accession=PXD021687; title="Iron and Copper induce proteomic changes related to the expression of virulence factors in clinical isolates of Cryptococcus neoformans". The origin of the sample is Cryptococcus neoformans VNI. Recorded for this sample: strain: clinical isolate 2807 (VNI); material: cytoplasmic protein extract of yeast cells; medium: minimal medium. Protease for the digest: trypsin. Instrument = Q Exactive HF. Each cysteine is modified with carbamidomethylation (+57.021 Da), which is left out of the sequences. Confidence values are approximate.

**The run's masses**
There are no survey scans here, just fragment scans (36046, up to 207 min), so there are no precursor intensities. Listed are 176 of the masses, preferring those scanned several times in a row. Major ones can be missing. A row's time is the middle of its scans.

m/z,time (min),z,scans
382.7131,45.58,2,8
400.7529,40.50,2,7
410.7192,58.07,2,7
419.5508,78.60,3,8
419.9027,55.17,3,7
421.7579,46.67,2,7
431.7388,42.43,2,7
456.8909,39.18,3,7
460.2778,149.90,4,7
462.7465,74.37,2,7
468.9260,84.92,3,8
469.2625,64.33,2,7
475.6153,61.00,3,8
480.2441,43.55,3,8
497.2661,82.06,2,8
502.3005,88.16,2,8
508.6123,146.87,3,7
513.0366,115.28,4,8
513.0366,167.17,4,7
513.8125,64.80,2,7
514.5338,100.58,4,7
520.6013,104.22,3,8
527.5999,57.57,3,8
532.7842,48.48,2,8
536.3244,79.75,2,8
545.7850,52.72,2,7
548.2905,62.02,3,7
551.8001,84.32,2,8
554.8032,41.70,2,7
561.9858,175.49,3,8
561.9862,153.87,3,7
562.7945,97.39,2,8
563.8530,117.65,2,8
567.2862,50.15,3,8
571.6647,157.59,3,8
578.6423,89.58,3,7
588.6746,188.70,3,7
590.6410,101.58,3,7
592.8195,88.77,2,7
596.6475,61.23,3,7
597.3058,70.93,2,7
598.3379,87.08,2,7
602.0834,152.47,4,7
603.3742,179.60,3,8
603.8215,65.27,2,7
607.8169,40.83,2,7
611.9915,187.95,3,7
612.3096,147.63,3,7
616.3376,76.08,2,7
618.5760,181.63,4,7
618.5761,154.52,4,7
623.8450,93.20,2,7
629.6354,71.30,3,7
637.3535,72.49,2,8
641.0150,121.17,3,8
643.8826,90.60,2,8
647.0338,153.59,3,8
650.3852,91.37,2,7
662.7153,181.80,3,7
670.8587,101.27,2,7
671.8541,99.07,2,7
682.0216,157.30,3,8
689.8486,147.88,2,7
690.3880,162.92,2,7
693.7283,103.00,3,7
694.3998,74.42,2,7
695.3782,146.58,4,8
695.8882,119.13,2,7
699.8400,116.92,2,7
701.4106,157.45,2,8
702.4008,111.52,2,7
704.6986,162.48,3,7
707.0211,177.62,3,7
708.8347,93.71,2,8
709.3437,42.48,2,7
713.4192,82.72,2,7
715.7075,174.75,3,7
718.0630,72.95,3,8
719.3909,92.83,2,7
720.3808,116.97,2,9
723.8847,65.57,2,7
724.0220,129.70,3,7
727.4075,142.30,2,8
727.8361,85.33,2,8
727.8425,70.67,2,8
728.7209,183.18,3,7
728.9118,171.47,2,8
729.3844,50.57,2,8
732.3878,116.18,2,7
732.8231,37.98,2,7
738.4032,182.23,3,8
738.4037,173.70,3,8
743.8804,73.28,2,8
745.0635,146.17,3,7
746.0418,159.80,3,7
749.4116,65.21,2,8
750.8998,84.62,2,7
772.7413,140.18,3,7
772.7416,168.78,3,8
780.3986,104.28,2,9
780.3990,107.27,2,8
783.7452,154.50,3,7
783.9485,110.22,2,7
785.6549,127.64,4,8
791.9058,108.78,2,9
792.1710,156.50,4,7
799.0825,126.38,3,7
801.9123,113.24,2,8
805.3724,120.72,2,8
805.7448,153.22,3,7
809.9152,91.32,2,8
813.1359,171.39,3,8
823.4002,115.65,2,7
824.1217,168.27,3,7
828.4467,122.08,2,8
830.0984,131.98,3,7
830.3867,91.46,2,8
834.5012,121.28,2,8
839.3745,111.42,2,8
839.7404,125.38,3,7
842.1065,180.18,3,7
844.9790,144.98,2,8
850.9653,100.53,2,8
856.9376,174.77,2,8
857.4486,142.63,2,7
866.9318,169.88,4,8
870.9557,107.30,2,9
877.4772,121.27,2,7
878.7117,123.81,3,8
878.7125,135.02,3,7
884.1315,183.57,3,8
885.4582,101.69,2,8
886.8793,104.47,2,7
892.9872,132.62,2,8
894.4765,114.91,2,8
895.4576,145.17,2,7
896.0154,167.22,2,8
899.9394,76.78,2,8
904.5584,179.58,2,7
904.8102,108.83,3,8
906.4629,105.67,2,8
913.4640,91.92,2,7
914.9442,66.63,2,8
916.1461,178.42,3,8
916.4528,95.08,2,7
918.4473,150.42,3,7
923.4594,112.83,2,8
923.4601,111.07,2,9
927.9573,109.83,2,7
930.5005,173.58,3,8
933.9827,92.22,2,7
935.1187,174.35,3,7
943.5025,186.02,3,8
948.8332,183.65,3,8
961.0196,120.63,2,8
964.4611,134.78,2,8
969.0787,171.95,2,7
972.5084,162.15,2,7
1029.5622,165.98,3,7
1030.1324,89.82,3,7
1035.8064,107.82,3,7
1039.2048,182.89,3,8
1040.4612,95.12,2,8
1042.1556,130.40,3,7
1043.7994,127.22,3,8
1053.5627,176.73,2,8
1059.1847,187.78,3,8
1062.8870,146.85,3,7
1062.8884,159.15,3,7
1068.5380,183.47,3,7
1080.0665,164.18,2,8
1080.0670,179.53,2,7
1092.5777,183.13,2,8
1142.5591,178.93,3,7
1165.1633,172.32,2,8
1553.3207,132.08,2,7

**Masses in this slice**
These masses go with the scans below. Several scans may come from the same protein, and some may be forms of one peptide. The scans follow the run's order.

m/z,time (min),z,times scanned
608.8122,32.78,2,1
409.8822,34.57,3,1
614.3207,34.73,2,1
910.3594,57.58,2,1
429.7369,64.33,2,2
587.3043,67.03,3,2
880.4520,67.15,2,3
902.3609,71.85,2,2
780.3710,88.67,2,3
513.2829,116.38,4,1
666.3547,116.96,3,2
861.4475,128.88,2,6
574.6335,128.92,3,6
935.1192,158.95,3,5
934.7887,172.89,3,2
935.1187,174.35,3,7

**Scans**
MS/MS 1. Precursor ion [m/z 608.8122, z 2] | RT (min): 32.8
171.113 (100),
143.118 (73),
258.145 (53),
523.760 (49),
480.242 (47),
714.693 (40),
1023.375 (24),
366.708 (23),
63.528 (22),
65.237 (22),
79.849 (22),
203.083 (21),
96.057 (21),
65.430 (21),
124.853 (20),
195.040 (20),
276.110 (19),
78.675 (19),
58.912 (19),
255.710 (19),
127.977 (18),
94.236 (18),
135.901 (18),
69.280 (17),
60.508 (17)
Fragment annotation: no ion series assigned
Match: not identified

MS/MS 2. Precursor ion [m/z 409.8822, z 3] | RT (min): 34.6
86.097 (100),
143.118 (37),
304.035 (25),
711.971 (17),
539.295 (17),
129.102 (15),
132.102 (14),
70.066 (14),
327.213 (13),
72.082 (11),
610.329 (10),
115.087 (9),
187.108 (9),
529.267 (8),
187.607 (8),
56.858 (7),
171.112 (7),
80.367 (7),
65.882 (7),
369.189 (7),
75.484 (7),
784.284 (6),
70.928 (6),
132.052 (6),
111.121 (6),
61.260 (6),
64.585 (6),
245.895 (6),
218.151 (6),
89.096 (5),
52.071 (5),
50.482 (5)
Fragment annotation:
ion	m/z
imm(P)	70.066
imm(L/I)	86.097
y1	132.102
a2	143.118
b2	171.112
b3	327.213
int RPD	369.189
y9²⁺	529.267
b5	539.295
b6	610.329
Match: GLRPDANKDEL
Estimated confidence: confident
Protein: Ketol-acid reductoisomerase, mitochondrial (CNAG_05725, J9VP67)

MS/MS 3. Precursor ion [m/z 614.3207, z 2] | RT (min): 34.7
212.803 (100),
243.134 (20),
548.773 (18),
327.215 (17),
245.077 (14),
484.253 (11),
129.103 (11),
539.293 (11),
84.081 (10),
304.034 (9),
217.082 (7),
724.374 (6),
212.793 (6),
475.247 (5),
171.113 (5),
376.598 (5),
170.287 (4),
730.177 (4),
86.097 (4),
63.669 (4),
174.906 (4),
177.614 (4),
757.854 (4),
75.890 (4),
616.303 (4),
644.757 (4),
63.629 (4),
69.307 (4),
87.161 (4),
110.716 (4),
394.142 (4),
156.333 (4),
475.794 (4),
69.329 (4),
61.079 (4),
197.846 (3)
The same neutral mass as scan 2, at another charge and at about the same time. Shared peaks include that scan's b2, b3 and b5.
Fragment annotation:
ion	m/z
imm(K-NH3)	84.081
imm(L/I)	86.097
b2	171.113
y2-H2O	243.134
b3	327.215
b9-H2O²⁺	475.247
b9²⁺	484.253
b5	539.293
b10²⁺	548.773
b7	724.374
Match: GLRPDANKDEL
Estimated confidence: confident
Protein: Ketol-acid reductoisomerase, mitochondrial (CNAG_05725, J9VP67)

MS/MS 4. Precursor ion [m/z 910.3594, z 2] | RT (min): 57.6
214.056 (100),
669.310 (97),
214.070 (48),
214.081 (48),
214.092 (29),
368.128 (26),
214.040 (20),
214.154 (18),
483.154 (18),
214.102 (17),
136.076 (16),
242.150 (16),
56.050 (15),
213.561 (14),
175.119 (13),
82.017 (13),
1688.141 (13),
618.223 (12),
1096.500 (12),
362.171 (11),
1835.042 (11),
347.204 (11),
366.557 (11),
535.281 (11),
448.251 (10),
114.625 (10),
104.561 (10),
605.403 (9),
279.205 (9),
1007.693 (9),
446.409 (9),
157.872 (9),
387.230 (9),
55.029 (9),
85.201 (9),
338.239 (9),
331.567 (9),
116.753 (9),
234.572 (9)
Fragment annotation:
ion	m/z
imm(Y)	136.076
y1	175.119
y3	347.204
b3	368.128
y4	448.251
b4	483.154
y5	535.281
Match: YGM(ox)DYMYNACSTTAR
Estimated confidence: probable
Protein: Ketol-acid reductoisomerase, mitochondrial (CNAG_05725, J9VP67)

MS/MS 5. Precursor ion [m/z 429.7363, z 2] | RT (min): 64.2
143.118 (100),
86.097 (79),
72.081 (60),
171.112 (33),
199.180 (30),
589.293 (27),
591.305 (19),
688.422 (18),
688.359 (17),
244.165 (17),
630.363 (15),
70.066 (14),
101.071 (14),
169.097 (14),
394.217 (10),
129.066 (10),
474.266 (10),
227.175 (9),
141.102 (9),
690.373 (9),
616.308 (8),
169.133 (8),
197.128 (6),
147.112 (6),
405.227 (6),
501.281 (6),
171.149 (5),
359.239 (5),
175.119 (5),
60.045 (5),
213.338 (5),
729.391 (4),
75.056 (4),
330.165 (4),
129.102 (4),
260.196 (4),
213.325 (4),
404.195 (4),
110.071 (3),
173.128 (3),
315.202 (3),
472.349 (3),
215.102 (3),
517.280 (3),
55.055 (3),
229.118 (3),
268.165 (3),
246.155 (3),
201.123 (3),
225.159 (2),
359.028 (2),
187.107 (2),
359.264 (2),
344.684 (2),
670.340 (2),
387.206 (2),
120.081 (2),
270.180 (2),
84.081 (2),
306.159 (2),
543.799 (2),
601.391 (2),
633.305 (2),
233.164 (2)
Fragment annotation:
ion	m/z
imm(P)	70.066
imm(K-NH3)	84.081
imm(L/I)	86.097
a2	101.071
b2	129.066
y1-H2O	129.102
y1	147.112
y2	244.165
y3	315.202
y4	501.281
y5	616.308
y6	729.391
Match: GALDWAPK as its M+1 isotope
Estimated confidence: probable
Could also be: GLVDDLAR (unlikely)
The fragments do not clearly separate these candidates.
Protein: Ketol-acid reductoisomerase, mitochondrial (CNAG_05725, J9VP67)

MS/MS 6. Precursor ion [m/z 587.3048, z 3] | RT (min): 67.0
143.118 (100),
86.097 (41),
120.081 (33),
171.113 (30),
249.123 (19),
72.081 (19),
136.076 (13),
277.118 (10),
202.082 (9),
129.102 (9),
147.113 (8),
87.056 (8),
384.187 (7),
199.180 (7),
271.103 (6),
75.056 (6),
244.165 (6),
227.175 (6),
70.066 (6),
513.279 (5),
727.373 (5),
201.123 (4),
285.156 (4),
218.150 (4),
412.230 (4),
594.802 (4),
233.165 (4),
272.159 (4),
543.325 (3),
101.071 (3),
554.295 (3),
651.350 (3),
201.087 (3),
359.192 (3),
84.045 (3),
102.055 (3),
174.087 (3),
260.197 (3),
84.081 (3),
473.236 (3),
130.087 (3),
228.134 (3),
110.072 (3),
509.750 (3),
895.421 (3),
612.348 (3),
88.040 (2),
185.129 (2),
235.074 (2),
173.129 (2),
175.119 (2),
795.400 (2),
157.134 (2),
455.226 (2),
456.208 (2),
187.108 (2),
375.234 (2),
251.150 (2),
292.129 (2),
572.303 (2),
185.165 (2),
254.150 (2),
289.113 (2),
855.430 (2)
Fragment annotation:
ion	m/z
imm(V)	72.081
imm(Q-NH3)	84.045
imm(K-NH3)	84.081
imm(L/I)	86.097
imm(N)	87.056
imm(D)	88.040
imm(Q)	101.071
imm(H)	110.072
y1-H2O	129.102
y1-NH3	130.087
imm(Y)	136.076
a2	143.118
y1	147.113
int IA-CO	157.134
b2	171.113
int NS-CO	174.087
int IA	185.129
y2-NH3	201.123
int NS	202.082
y2	218.150
int IN	228.134
int SIA-H2O	254.150
int NSS-H2O	271.103
int SIA	272.159
b3	285.156
int NSS	289.113
int YQ	292.129
int SSIA	359.192
y4	412.230
y9²⁺	509.750
y5	513.279
b6-H2O	554.295
b6	572.303
y11²⁺	594.802
y6	612.348
y12²⁺	651.350
y7	727.373
y15²⁺	795.400
y8	855.430
Match: GINSSIAVYQDVTGHAK
Estimated confidence: confident
Protein: Ketol-acid reductoisomerase, mitochondrial (CNAG_05725, J9VP67)

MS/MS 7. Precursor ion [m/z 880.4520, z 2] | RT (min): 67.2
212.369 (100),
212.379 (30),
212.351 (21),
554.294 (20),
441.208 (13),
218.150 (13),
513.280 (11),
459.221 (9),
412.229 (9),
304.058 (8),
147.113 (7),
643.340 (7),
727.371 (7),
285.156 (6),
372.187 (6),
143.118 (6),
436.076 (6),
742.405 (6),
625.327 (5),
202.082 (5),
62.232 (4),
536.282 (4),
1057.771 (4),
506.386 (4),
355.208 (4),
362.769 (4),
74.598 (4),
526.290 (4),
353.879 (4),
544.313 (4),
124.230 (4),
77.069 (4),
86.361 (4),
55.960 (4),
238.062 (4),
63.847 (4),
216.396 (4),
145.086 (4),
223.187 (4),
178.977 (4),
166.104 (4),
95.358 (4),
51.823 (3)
Same neutral mass as scan 6, in a different charge state and at about the same time. The peaks in common include scan 6's b3, y1, y2, y4, y5 and y7.
Fragment annotation:
ion	m/z
a2	143.118
y1	147.113
y2	218.150
b3	285.156
y3	355.208
b4	372.187
y4	412.229
b5-H2O	441.208
b5	459.221
y5	513.280
b6-H2O	554.294
b7-H2O	625.327
b7	643.340
y7	727.371
b8	742.405
Match: GINSSIAVYQDVTGHAK
Estimated confidence: confident
Protein: Ketol-acid reductoisomerase, mitochondrial (CNAG_05725, J9VP67)

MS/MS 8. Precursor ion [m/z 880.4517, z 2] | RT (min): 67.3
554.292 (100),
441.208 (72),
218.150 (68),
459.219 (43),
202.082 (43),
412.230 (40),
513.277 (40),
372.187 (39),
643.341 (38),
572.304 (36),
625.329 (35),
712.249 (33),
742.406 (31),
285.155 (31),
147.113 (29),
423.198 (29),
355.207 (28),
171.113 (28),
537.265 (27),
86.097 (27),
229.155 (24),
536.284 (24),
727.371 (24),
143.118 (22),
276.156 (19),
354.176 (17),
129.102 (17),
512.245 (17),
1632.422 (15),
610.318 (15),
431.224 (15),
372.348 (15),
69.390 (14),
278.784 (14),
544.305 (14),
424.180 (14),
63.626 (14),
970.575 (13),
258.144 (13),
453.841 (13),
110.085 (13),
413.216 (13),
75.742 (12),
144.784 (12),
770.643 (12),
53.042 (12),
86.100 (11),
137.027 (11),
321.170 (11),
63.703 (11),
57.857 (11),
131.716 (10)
Same precursor as scan 7 and at about the same time. The peaks in common include scan 7's b7, b8, y1, y2, y3, y4, y5 and y7.
Fragment annotation:
ion	m/z
imm(L/I)	86.097
y1-H2O	129.102
a2	143.118
y1	147.113
b2	171.113
int NS	202.082
y2	218.150
int VTG	258.144
b3	285.155
b4-H2O	354.176
y3	355.207
b4	372.187
y4	412.230
a5	431.224
b5-H2O	441.208
b5	459.219
y5	513.277
a6	544.305
b6-H2O	554.292
b6	572.304
b7-H2O	625.329
b7	643.341
y7	727.371
b8	742.406
Match: GINSSIAVYQDVTGHAK
Estimated confidence: confident
Protein: Ketol-acid reductoisomerase, mitochondrial (CNAG_05725, J9VP67)

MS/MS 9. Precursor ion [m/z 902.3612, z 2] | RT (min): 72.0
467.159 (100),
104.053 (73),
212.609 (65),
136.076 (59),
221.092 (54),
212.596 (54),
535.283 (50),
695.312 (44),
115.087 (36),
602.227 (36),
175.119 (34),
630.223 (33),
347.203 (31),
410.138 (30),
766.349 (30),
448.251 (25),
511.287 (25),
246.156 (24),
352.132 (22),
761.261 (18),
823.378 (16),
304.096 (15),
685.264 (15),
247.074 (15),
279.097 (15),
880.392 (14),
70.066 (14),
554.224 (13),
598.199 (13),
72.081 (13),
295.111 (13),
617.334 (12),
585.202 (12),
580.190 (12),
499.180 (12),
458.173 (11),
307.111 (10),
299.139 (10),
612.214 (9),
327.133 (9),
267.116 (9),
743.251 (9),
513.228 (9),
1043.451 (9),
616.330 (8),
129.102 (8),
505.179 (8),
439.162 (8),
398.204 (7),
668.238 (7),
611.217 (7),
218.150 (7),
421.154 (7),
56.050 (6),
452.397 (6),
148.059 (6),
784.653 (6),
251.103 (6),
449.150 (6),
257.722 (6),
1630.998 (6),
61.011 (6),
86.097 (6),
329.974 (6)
Relative to scan 4, this peptide measures about 16.00 Da lighter. The peaks in common include scan 4's y1, y3, y4 and y5. Moved by the same mass: that scan's b3 to 352.132, b4 to 467.159.
Fragment annotation:
ion	m/z
imm(M)	104.053
imm(Y)	136.076
y1	175.119
b2	221.092
y2	246.156
int MD	247.074
int DY-CO	251.103
int YM-CO	267.116
int DY	279.097
int YM	295.111
int GMD	304.096
y3	347.203
b3	352.132
int MDY	410.138
a4	439.162
y4	448.251
b4-H2O	449.150
int YMY	458.173
b4	467.159
y9-H2O²⁺	513.228
y5	535.283
a5	602.227
b5-H2O	612.214
b5	630.223
y6	695.312
b6-H2O	743.251
b6	761.261
y7	766.349
y8	880.392
y9	1043.451
Match: YGMDYMYNACSTTAR
Estimated confidence: confident
Protein: Ketol-acid reductoisomerase, mitochondrial (CNAG_05725, J9VP67)

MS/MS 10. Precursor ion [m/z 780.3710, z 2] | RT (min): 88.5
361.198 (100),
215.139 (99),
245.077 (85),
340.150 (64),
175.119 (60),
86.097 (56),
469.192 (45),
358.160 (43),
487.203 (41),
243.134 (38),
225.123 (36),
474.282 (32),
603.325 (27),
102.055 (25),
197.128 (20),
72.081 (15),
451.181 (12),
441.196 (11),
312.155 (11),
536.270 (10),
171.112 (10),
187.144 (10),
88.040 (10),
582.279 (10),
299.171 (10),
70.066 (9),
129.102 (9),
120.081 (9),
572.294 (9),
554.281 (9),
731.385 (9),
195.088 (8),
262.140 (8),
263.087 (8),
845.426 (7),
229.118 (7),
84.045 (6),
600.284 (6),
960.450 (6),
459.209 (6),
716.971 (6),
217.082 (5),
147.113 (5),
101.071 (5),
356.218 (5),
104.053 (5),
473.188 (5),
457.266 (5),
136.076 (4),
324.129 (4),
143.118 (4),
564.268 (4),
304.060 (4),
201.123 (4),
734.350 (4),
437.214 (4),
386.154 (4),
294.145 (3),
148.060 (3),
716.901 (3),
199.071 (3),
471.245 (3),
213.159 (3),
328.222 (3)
Fragment annotation:
ion	m/z
imm(E-H2O)	84.045
imm(L/I)	86.097
imm(D)	88.040
imm(Q)	101.071
a1	102.055
y1	175.119
int LD-CO	201.123
a2	215.139
int DE-CO	217.082
b2-H2O	225.123
int LD	229.118
b2	243.134
int DE	245.077
b3-H2O	340.150
b3	358.160
y2	361.198
a4	459.209
b4-H2O	469.192
int LDEI	471.245
int DEID	473.188
y3	474.282
b4	487.203
a5	572.294
b5-H2O	582.279
b5	600.284
y4	603.325
y5	731.385
y6	845.426
y7	960.450
Match: ELDEIDNQEIWR
Estimated confidence: confident
Protein: Ketol-acid reductoisomerase, mitochondrial (CNAG_05725, J9VP67)

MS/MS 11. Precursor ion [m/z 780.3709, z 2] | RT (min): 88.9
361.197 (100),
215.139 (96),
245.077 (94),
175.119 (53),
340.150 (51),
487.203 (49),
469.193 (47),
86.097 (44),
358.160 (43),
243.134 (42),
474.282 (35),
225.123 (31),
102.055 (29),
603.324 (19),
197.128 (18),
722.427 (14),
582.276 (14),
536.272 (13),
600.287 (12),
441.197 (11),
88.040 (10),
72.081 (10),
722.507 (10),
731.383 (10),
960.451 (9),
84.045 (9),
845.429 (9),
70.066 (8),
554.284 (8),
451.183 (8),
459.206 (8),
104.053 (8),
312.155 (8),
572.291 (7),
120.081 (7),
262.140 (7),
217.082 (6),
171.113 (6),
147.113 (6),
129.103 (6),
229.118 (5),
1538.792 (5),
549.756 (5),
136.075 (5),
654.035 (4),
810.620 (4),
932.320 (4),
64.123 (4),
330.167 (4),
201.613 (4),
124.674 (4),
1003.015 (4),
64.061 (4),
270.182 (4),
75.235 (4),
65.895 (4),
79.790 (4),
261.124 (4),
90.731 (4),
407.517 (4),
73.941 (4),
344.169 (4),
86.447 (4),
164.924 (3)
The same precursor as scan 10 and at about the same time. Shared peaks include scan 10's b5, y1, y2, y3, y4, y5, y6 and y7.
Fragment annotation:
ion	m/z
imm(E-H2O)	84.045
imm(L/I)	86.097
imm(D)	88.040
a1	102.055
y1	175.119
a2	215.139
int DE-CO	217.082
b2-H2O	225.123
int LD	229.118
b2	243.134
int DE	245.077
a3	330.167
b3-H2O	340.150
y2-NH3	344.169
b3	358.160
y2	361.197
a4	459.206
b4-H2O	469.193
y3	474.282
b4	487.203
a5	572.291
b5-H2O	582.276
b5	600.287
y4	603.324
y5	731.383
y6	845.429
y7	960.451
Match: ELDEIDNQEIWR
Estimated confidence: confident
Protein: Ketol-acid reductoisomerase, mitochondrial (CNAG_05725, J9VP67)

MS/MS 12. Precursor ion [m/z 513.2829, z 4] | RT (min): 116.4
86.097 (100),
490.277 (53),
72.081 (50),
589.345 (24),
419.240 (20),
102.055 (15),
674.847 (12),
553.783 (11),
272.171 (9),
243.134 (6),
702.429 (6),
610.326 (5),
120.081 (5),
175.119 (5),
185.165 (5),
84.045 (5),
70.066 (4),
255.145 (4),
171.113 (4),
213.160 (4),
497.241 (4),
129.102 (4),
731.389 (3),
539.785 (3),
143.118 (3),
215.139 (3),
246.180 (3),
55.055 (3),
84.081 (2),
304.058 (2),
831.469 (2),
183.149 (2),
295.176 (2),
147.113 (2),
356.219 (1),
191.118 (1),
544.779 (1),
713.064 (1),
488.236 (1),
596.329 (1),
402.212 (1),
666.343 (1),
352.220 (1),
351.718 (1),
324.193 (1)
Fragment annotation:
ion	m/z
imm(P)	70.066
imm(V)	72.081
imm(E-H2O)	84.045
imm(K-NH3)	84.081
imm(L/I)	86.097
imm(E)	102.055
imm(F)	120.081
int GL-CO	143.118
int GL	171.113
y1	175.119
int LV-CO	185.165
int LV	213.160
int LE-CO	215.139
int LE	243.134
y2-NH3	255.145
y2	272.171
y5²⁺	295.176
y6²⁺	351.718
y6²⁺ iso1	352.220
int LLE	356.219
y3-NH3	402.212
y3	419.240
b10-NH3²⁺	488.236
y4	490.277
b11-NH3²⁺	544.779
y5	589.345
y6	702.429
y7	831.469
Match: KNHNGPLSSGLLELVAFPR as its M+1 isotope
Estimated confidence: probable
Protein: Glucose-methanol-choline oxidoreductase (CNAG_05258, J9VS38)

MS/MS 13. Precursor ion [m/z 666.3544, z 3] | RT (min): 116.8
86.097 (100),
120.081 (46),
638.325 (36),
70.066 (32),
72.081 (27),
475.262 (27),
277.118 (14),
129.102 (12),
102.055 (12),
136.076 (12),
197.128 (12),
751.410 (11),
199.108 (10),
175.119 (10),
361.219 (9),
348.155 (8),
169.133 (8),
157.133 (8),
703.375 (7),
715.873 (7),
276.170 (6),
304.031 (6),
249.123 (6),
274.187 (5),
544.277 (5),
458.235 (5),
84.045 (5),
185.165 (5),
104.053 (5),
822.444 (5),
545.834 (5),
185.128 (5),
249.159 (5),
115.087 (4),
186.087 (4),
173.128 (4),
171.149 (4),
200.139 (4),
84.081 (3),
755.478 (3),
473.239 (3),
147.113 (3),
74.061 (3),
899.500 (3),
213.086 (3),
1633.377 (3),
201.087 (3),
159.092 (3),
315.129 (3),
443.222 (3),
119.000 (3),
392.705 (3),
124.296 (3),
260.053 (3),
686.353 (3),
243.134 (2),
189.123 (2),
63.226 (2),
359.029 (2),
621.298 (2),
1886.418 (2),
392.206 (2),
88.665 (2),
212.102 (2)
Fragment annotation:
ion	m/z
imm(P)	70.066
imm(V)	72.081
imm(E-H2O)	84.045
imm(K-NH3)	84.081
imm(L/I)	86.097
imm(E)	102.055
imm(F)	120.081
imm(Y)	136.076
int AL-CO	157.133
int PV-CO	169.133
y1	175.119
int AL	185.128
int AN	186.087
int PV	197.128
int EA	201.087
int FE-CO	249.123
y2	274.187
b2	276.170
int FE	277.118
int EAN	315.129
int FEA	348.155
y3	361.219
b7-NH3²⁺	392.206
int KEAN	443.222
b4-H2O	458.235
int PVFE	473.239
y4	475.262
int PVFEA	544.277
y5-NH3	621.298
y5	638.325
b6-NH3	686.353
b6	703.375
y6	751.410
y7	822.444
b8	899.500
Match: FKEANLPVFEALYNSVR
Estimated confidence: confident
Protein: Ketol-acid reductoisomerase, mitochondrial (CNAG_05725, J9VP67)

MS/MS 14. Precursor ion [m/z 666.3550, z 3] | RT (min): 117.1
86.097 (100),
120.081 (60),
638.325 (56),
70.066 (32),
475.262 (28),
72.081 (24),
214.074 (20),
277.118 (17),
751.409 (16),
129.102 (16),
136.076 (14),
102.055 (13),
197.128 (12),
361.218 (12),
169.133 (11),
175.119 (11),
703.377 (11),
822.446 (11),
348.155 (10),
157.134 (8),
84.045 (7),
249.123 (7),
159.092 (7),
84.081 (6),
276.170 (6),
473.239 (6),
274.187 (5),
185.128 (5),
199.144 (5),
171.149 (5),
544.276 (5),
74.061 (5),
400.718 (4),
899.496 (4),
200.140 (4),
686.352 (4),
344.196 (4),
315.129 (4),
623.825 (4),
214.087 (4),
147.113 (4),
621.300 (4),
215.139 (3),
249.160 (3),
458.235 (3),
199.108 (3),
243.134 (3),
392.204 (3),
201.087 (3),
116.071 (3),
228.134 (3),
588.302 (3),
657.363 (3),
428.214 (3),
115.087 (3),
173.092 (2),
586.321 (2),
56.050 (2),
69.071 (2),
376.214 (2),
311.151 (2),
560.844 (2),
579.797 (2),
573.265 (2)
Same precursor as scan 13 and at about the same time. Recurring here: that scan's b8, y1, y2, y3, y4, y5, y6 and y7.
Fragment annotation:
ion	m/z
imm(P)	70.066
imm(V)	72.081
imm(E-H2O)	84.045
imm(K-NH3)	84.081
imm(L/I)	86.097
imm(E)	102.055
imm(F)	120.081
imm(Y)	136.076
int AL-CO	157.134
int PV-CO	169.133
int EA-CO	173.092
y1	175.119
int AL	185.128
int PV	197.128
int NL-CO	200.140
int EA	201.087
int NL	228.134
int FE-CO	249.123
y2	274.187
b2	276.170
int FE	277.118
y5-NH3²⁺	311.151
int EAN	315.129
y3-NH3	344.196
int FEA	348.155
y3	361.218
b7-NH3²⁺	392.204
b7²⁺	400.718
int EANL	428.214
b4-H2O	458.235
int PVFE	473.239
y4	475.262
int PVFEA	544.276
b5-NH3	573.265
b10-NH3²⁺	579.797
b10²⁺	588.302
y5-NH3	621.300
b11²⁺	623.825
y5	638.325
int PVFEAL	657.363
b6-NH3	686.352
b6	703.377
y6	751.409
y7	822.446
b8	899.496
Match: FKEANLPVFEALYNSVR
Estimated confidence: confident
Protein: Ketol-acid reductoisomerase, mitochondrial (CNAG_05725, J9VP67)

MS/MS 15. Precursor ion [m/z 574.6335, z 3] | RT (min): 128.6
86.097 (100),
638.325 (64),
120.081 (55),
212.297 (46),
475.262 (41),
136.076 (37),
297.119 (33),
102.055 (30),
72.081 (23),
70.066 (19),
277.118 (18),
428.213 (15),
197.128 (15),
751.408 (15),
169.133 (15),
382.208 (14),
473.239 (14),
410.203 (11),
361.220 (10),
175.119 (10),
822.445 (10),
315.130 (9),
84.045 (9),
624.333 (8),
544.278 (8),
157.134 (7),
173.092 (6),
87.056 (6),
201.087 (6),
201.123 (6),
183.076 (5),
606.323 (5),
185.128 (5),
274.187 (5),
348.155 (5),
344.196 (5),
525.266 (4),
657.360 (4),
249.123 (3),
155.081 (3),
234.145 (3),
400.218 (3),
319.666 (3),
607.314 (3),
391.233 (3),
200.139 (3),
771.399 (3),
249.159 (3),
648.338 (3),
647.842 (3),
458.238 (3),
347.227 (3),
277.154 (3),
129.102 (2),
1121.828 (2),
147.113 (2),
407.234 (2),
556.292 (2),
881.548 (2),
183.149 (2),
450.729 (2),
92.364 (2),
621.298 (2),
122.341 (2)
Compared with scan 13, the neutral mass is about 275.16 Da lighter. Shared peaks include that scan's y1, y2, y3, y4, y5, y6 and y7. Moved by the same mass: that scan's b6 to 428.213 (b4 here), b8 to 624.333 (b6 here).
Fragment annotation:
ion	m/z
imm(P)	70.066
imm(V)	72.081
imm(E-H2O)	84.045
imm(L/I)	86.097
imm(N)	87.056
a1	102.055
imm(F)	120.081
imm(Y)	136.076
int AL-CO	157.134
int PV-CO	169.133
a2	173.092
y1	175.119
b2-H2O	183.076
int AL	185.128
int PV	197.128
b2	201.087
int FE-CO	249.123
int LY-CO	249.159
y2	274.187
int FE	277.118
int LY	277.154
b3-H2O	297.119
b3	315.130
y5²⁺	319.666
y3-NH3	344.196
int FEA	348.155
y3	361.220
a4	400.218
b4-H2O	410.203
b4	428.213
y4-NH3	458.238
int PVFE	473.239
y4	475.262
b5	525.266
int PVFEA	544.278
b6-H2O	606.323
b6-NH3	607.314
y5-NH3	621.298
b6	624.333
y5	638.325
y11²⁺	647.842
y11²⁺ iso1	648.338
int PVFEAL	657.360
y6	751.408
b7	771.399
y7	822.445
Match: EANLPVFEALYNSVR
Estimated confidence: confident
Protein: Ketol-acid reductoisomerase, mitochondrial (CNAG_05725, J9VP67)

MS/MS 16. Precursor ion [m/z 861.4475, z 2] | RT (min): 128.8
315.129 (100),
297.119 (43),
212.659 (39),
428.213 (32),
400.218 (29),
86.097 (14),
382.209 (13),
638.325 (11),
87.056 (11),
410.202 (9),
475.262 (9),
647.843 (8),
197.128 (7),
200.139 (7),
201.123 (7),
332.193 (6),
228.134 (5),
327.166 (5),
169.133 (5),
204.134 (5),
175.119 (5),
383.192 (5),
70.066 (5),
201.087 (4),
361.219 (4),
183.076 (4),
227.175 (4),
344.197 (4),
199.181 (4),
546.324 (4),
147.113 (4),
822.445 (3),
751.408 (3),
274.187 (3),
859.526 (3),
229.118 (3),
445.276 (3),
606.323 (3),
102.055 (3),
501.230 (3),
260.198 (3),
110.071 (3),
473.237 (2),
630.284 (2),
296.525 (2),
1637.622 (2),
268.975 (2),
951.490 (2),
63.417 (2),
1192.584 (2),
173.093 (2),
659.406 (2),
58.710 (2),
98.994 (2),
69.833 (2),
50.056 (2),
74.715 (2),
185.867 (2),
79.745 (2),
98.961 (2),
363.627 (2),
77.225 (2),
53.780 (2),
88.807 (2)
The same neutral mass as scan 15, in a different charge state and at about the same time. Recurring here: scan 15's y1, y2, y3, y4, y5, y6, y7 and y11²⁺.
Fragment annotation:
ion	m/z
imm(P)	70.066
imm(L/I)	86.097
imm(N)	87.056
a1	102.055
int PV-CO	169.133
a2	173.093
y1	175.119
b2-H2O	183.076
int PV	197.128
int NL-CO	200.139
b2	201.087
int NL	228.134
y2	274.187
b3-H2O	297.119
b3	315.129
int PVF	344.197
y3	361.219
a4	400.218
b4-H2O	410.202
b4	428.213
int PVFE	473.237
y4	475.262
b6-H2O	606.323
y5	638.325
y11²⁺	647.843
y6	751.408
y7	822.445
y8	951.490
Match: EANLPVFEALYNSVR
Estimated confidence: confident
Protein: Ketol-acid reductoisomerase, mitochondrial (CNAG_05725, J9VP67)

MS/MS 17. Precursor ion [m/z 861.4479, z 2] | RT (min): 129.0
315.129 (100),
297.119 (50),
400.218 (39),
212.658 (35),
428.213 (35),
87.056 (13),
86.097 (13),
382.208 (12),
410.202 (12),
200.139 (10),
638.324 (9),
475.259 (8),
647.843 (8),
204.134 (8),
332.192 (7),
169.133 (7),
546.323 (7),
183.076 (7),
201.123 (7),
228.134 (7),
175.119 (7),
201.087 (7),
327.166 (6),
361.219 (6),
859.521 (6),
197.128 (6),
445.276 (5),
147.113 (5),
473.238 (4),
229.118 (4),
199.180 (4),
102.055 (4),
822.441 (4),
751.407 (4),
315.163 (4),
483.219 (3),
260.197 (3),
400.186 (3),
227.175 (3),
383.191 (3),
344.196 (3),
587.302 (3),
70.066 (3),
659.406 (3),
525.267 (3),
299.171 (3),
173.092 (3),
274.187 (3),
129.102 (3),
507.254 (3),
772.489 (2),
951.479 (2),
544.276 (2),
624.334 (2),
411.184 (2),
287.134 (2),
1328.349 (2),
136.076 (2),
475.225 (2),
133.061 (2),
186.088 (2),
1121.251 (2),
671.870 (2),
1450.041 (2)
Same precursor as scan 16 and at about the same time. Shared peaks include scan 16's y2, y3, y4, y5, y6, y7, y8 and y11²⁺.
Fragment annotation:
ion	m/z
imm(P)	70.066
imm(L/I)	86.097
imm(N)	87.056
a1	102.055
imm(Y)	136.076
int PV-CO	169.133
a2	173.092
y1	175.119
b2-H2O	183.076
int AN	186.088
int PV	197.128
int NL-CO	200.139
b2	201.087
int NL	228.134
y2	274.187
a3	287.134
b3-H2O	297.119
int ANL	299.171
b3	315.129
y3-NH3	344.196
y3	361.219
a4	400.218
b4-H2O	410.202
b4-NH3	411.184
b4	428.213
int PVFE	473.238
y4	475.259
b5-H2O	507.254
b5	525.267
int PVFEA	544.276
b6	624.334
y5	638.324
y11²⁺	647.843
y6	751.407
y7	822.441
y8	951.479
Match: EANLPVFEALYNSVR
Estimated confidence: confident
Protein: Ketol-acid reductoisomerase, mitochondrial (CNAG_05725, J9VP67)

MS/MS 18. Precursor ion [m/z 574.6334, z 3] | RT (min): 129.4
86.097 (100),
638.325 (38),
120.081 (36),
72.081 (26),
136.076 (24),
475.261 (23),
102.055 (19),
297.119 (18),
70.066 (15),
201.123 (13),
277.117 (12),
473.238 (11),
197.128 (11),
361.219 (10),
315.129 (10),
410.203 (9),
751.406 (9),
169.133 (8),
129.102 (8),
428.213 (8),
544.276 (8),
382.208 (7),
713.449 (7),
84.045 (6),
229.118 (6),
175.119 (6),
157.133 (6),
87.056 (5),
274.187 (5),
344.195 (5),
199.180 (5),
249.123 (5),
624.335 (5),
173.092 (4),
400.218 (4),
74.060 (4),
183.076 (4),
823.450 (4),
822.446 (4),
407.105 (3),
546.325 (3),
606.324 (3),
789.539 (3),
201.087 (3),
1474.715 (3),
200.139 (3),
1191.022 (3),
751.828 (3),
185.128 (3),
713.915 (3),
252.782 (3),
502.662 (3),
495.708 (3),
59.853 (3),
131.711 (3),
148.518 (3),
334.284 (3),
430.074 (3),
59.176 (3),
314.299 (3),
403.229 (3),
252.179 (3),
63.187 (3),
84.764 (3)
The same precursor as scan 15. Recurring here: that scan's b6, y1, y2, y3, y4, y5, y6 and y7.
Fragment annotation:
ion	m/z
imm(P)	70.066
imm(V)	72.081
imm(E-H2O)	84.045
imm(L/I)	86.097
imm(N)	87.056
a1	102.055
imm(F)	120.081
imm(Y)	136.076
int AL-CO	157.133
int PV-CO	169.133
a2	173.092
y1	175.119
b2-H2O	183.076
int AL	185.128
int PV	197.128
b2	201.087
int FE-CO	249.123
y2	274.187
int FE	277.117
b3-H2O	297.119
b3	315.129
y3-NH3	344.195
y3	361.219
a4	400.218
b4-H2O	410.203
b4	428.213
int PVFE	473.238
y4	475.261
int PVFEA	544.276
b6-H2O	606.324
b6	624.335
y5	638.325
y6	751.406
y7	822.446
y7 iso1	823.450
Match: EANLPVFEALYNSVR
Estimated confidence: confident
Protein: Ketol-acid reductoisomerase, mitochondrial (CNAG_05725, J9VP67)

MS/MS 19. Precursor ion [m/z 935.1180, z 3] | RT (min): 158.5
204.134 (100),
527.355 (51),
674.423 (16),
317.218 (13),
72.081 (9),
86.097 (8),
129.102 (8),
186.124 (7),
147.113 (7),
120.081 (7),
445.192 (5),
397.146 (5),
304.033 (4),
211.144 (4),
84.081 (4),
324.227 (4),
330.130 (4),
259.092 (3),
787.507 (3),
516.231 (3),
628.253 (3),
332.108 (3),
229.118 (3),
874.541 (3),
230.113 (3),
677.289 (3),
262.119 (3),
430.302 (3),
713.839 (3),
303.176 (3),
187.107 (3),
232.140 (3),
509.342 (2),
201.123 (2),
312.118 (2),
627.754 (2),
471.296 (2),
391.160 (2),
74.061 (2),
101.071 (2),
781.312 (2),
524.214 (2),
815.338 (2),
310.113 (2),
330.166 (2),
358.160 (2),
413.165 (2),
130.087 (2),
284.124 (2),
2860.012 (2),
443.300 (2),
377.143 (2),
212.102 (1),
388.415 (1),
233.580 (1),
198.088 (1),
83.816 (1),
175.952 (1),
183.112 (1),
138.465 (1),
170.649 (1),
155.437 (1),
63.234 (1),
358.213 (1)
Fragment annotation:
ion	m/z
imm(V)	72.081
y1²⁺	74.061
imm(K-NH3)	84.081
imm(L/I)	86.097
imm(Q)	101.071
imm(F)	120.081
y1-H2O	129.102
y1-NH3	130.087
y1	147.113
int TV-H2O	183.112
y2-H2O	186.124
y2-NH3	187.107
int TV	201.123
y2	204.134
int PL	211.144
int TQ-H2O	212.102
int VE	229.118
int TQ	230.113
int EE	259.092
int FN	262.119
b3	310.113
int EEA-H2O	312.118
y3	317.218
int PLI	324.227
int EEA	330.130
int ETV	330.166
int VEE	358.160
int LFP	358.213
b8²⁺	391.160
b4	397.146
y4	430.302
int LFPL	471.296
y5	527.355
b12-H2O²⁺	627.754
y6	674.423
b13-H2O²⁺	677.289
b8	781.312
y7	787.507
b15²⁺	815.338
y8	874.541
Match: N(deam)GHSPSEAFNETVEEATQSLFPLIGK
Estimated confidence: probable
Protein: Ketol-acid reductoisomerase, mitochondrial (CNAG_05725, J9VP67)

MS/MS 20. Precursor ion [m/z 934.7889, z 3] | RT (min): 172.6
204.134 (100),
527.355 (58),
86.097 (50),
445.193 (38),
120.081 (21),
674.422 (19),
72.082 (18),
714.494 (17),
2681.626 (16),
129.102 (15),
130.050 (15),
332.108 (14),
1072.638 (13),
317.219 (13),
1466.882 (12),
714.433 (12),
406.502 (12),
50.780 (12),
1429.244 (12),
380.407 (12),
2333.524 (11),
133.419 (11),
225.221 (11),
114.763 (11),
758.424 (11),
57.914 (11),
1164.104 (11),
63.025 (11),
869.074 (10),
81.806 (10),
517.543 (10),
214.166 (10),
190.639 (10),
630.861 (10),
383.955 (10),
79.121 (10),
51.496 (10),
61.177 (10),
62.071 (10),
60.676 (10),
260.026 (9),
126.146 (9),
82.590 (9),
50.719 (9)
Compared with scan 19, this peptide measures about 0.99 Da lighter. Shared peaks include scan 19's y2, y3, y5 and y6.
Fragment annotation:
ion	m/z
imm(V)	72.082
imm(L/I)	86.097
imm(F)	120.081
y1-H2O	129.102
y2	204.134
y3	317.219
y5	527.355
y6	674.422
Match: NGHSPSEAFNETVEEATQSLFPLIGK
Estimated confidence: possible
Protein: Ketol-acid reductoisomerase, mitochondrial (CNAG_05725, J9VP67), if the peptide is right

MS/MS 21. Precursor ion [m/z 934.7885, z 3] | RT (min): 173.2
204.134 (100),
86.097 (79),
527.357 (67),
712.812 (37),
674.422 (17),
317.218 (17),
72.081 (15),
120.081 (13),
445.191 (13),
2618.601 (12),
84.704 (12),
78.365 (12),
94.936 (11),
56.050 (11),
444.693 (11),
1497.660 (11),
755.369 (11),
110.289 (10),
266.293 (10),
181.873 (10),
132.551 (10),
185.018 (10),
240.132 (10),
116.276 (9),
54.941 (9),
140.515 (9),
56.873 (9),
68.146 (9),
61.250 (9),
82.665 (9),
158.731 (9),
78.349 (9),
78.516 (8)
Relative to scan 19, the neutral mass is about 0.99 Da lighter. Shared peaks include that scan's y2, y3, y5 and y6.
Fragment annotation:
ion	m/z
imm(V)	72.081
imm(L/I)	86.097
imm(F)	120.081
y2	204.134
y3	317.218
y5	527.357
y6	674.422
Match: NGHSPSEAFNETVEEATQSLFPLIGK
Estimated confidence: possible
Protein: Ketol-acid reductoisomerase, mitochondrial (CNAG_05725, J9VP67), if the peptide is right

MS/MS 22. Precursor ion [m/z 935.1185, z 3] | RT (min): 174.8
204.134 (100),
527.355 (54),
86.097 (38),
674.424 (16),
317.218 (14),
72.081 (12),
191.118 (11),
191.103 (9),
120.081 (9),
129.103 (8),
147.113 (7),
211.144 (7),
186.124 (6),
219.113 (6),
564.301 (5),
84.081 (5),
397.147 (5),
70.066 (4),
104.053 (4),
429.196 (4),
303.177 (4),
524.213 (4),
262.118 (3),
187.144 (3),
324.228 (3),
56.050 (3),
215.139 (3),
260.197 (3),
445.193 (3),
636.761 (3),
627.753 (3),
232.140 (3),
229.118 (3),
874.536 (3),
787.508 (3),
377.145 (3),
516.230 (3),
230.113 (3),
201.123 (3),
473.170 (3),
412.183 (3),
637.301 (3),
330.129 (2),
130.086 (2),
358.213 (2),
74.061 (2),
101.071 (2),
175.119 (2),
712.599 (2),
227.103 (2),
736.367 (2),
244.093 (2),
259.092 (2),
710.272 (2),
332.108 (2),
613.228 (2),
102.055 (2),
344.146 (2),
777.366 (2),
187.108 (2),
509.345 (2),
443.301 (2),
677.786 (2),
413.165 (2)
The same precursor as scan 19, but 16 min later. Recurring here: scan 19's y1, y1²⁺, y2, y3, y5, y6, y7 and y8.
Fragment annotation:
ion	m/z
imm(P)	70.066
imm(V)	72.081
y1²⁺	74.061
imm(K-NH3)	84.081
imm(L/I)	86.097
imm(Q)	101.071
imm(E)	102.055
imm(F)	120.081
y1-H2O	129.103
y1-NH3	130.086
y1	147.113
y2-H2O	186.124
y2-NH3	187.108
int AF-CO	191.118
int TV	201.123
y2	204.134
int PL	211.144
int AF	219.113
int VE	229.118
int TQ	230.113
int NE	244.093
int EE	259.092
int FN	262.118
y3	317.218
int PLI	324.228
int EEA	330.129
int LFP	358.213
b4	397.147
int VEEA	429.196
y5	527.355
b12-H2O²⁺	627.753
b12²⁺	636.761
y6	674.424
b13-NH3²⁺	677.786
b7	710.272
y7	787.508
y8	874.536
Match: N(deam)GHSPSEAFNETVEEATQSLFPLIGK
Estimated confidence: probable
Protein: Ketol-acid reductoisomerase, mitochondrial (CNAG_05725, J9VP67)

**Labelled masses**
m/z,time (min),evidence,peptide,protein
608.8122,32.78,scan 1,not assigned,-
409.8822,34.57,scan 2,GLRPDANKDEL,"Ketol-acid reductoisomerase, mitochondrial (J9VP67)"
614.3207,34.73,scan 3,GLRPDANKDEL,"Ketol-acid reductoisomerase, mitochondrial (J9VP67)"
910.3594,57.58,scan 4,YGM(ox)DYMYNACSTTAR,"Ketol-acid reductoisomerase, mitochondrial (J9VP67)"
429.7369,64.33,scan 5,GALDWAPK as its M+1 isotope,"Ketol-acid reductoisomerase, mitochondrial (J9VP67)"
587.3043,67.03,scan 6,GINSSIAVYQDVTGHAK,"Ketol-acid reductoisomerase, mitochondrial (J9VP67)"
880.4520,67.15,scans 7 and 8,GINSSIAVYQDVTGHAK,"Ketol-acid reductoisomerase, mitochondrial (J9VP67)"
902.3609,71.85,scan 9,YGMDYMYNACSTTAR,"Ketol-acid reductoisomerase, mitochondrial (J9VP67)"
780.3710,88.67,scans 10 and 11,ELDEIDNQEIWR,"Ketol-acid reductoisomerase, mitochondrial (J9VP67)"
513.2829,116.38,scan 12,KNHNGPLSSGLLELVAFPR as its M+1 isotope,Glucose-methanol-choline oxidoreductase (J9VS38)
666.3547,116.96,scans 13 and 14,FKEANLPVFEALYNSVR,"Ketol-acid reductoisomerase, mitochondrial (J9VP67)"
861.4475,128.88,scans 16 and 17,EANLPVFEALYNSVR,"Ketol-acid reductoisomerase, mitochondrial (J9VP67)"
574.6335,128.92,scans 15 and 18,EANLPVFEALYNSVR,"Ketol-acid reductoisomerase, mitochondrial (J9VP67)"
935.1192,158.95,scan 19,N(deam)GHSPSEAFNETVEEATQSLFPLIGK,"Ketol-acid reductoisomerase, mitochondrial (J9VP67)"
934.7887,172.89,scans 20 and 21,NGHSPSEAFNETVEEATQSLFPLIGK (uncertain),"Ketol-acid reductoisomerase, mitochondrial (J9VP67), if the peptide is right"
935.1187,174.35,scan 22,N(deam)GHSPSEAFNETVEEATQSLFPLIGK,"Ketol-acid reductoisomerase, mitochondrial (J9VP67)"

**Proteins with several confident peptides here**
- Scans 2, 3, 4, 5, 6, 7, 8, 9, 10, 11, 13, 14, 15, 16, 17, 18, 19 and 22: 8 peptides of Ketol-acid reductoisomerase, mitochondrial (CNAG_05725, J9VP67). These scans cover residues 214-230, 283-323, 325-349, 373-384 and 391-401 of its 401 residues. Scans 20 and 21 may belong here too.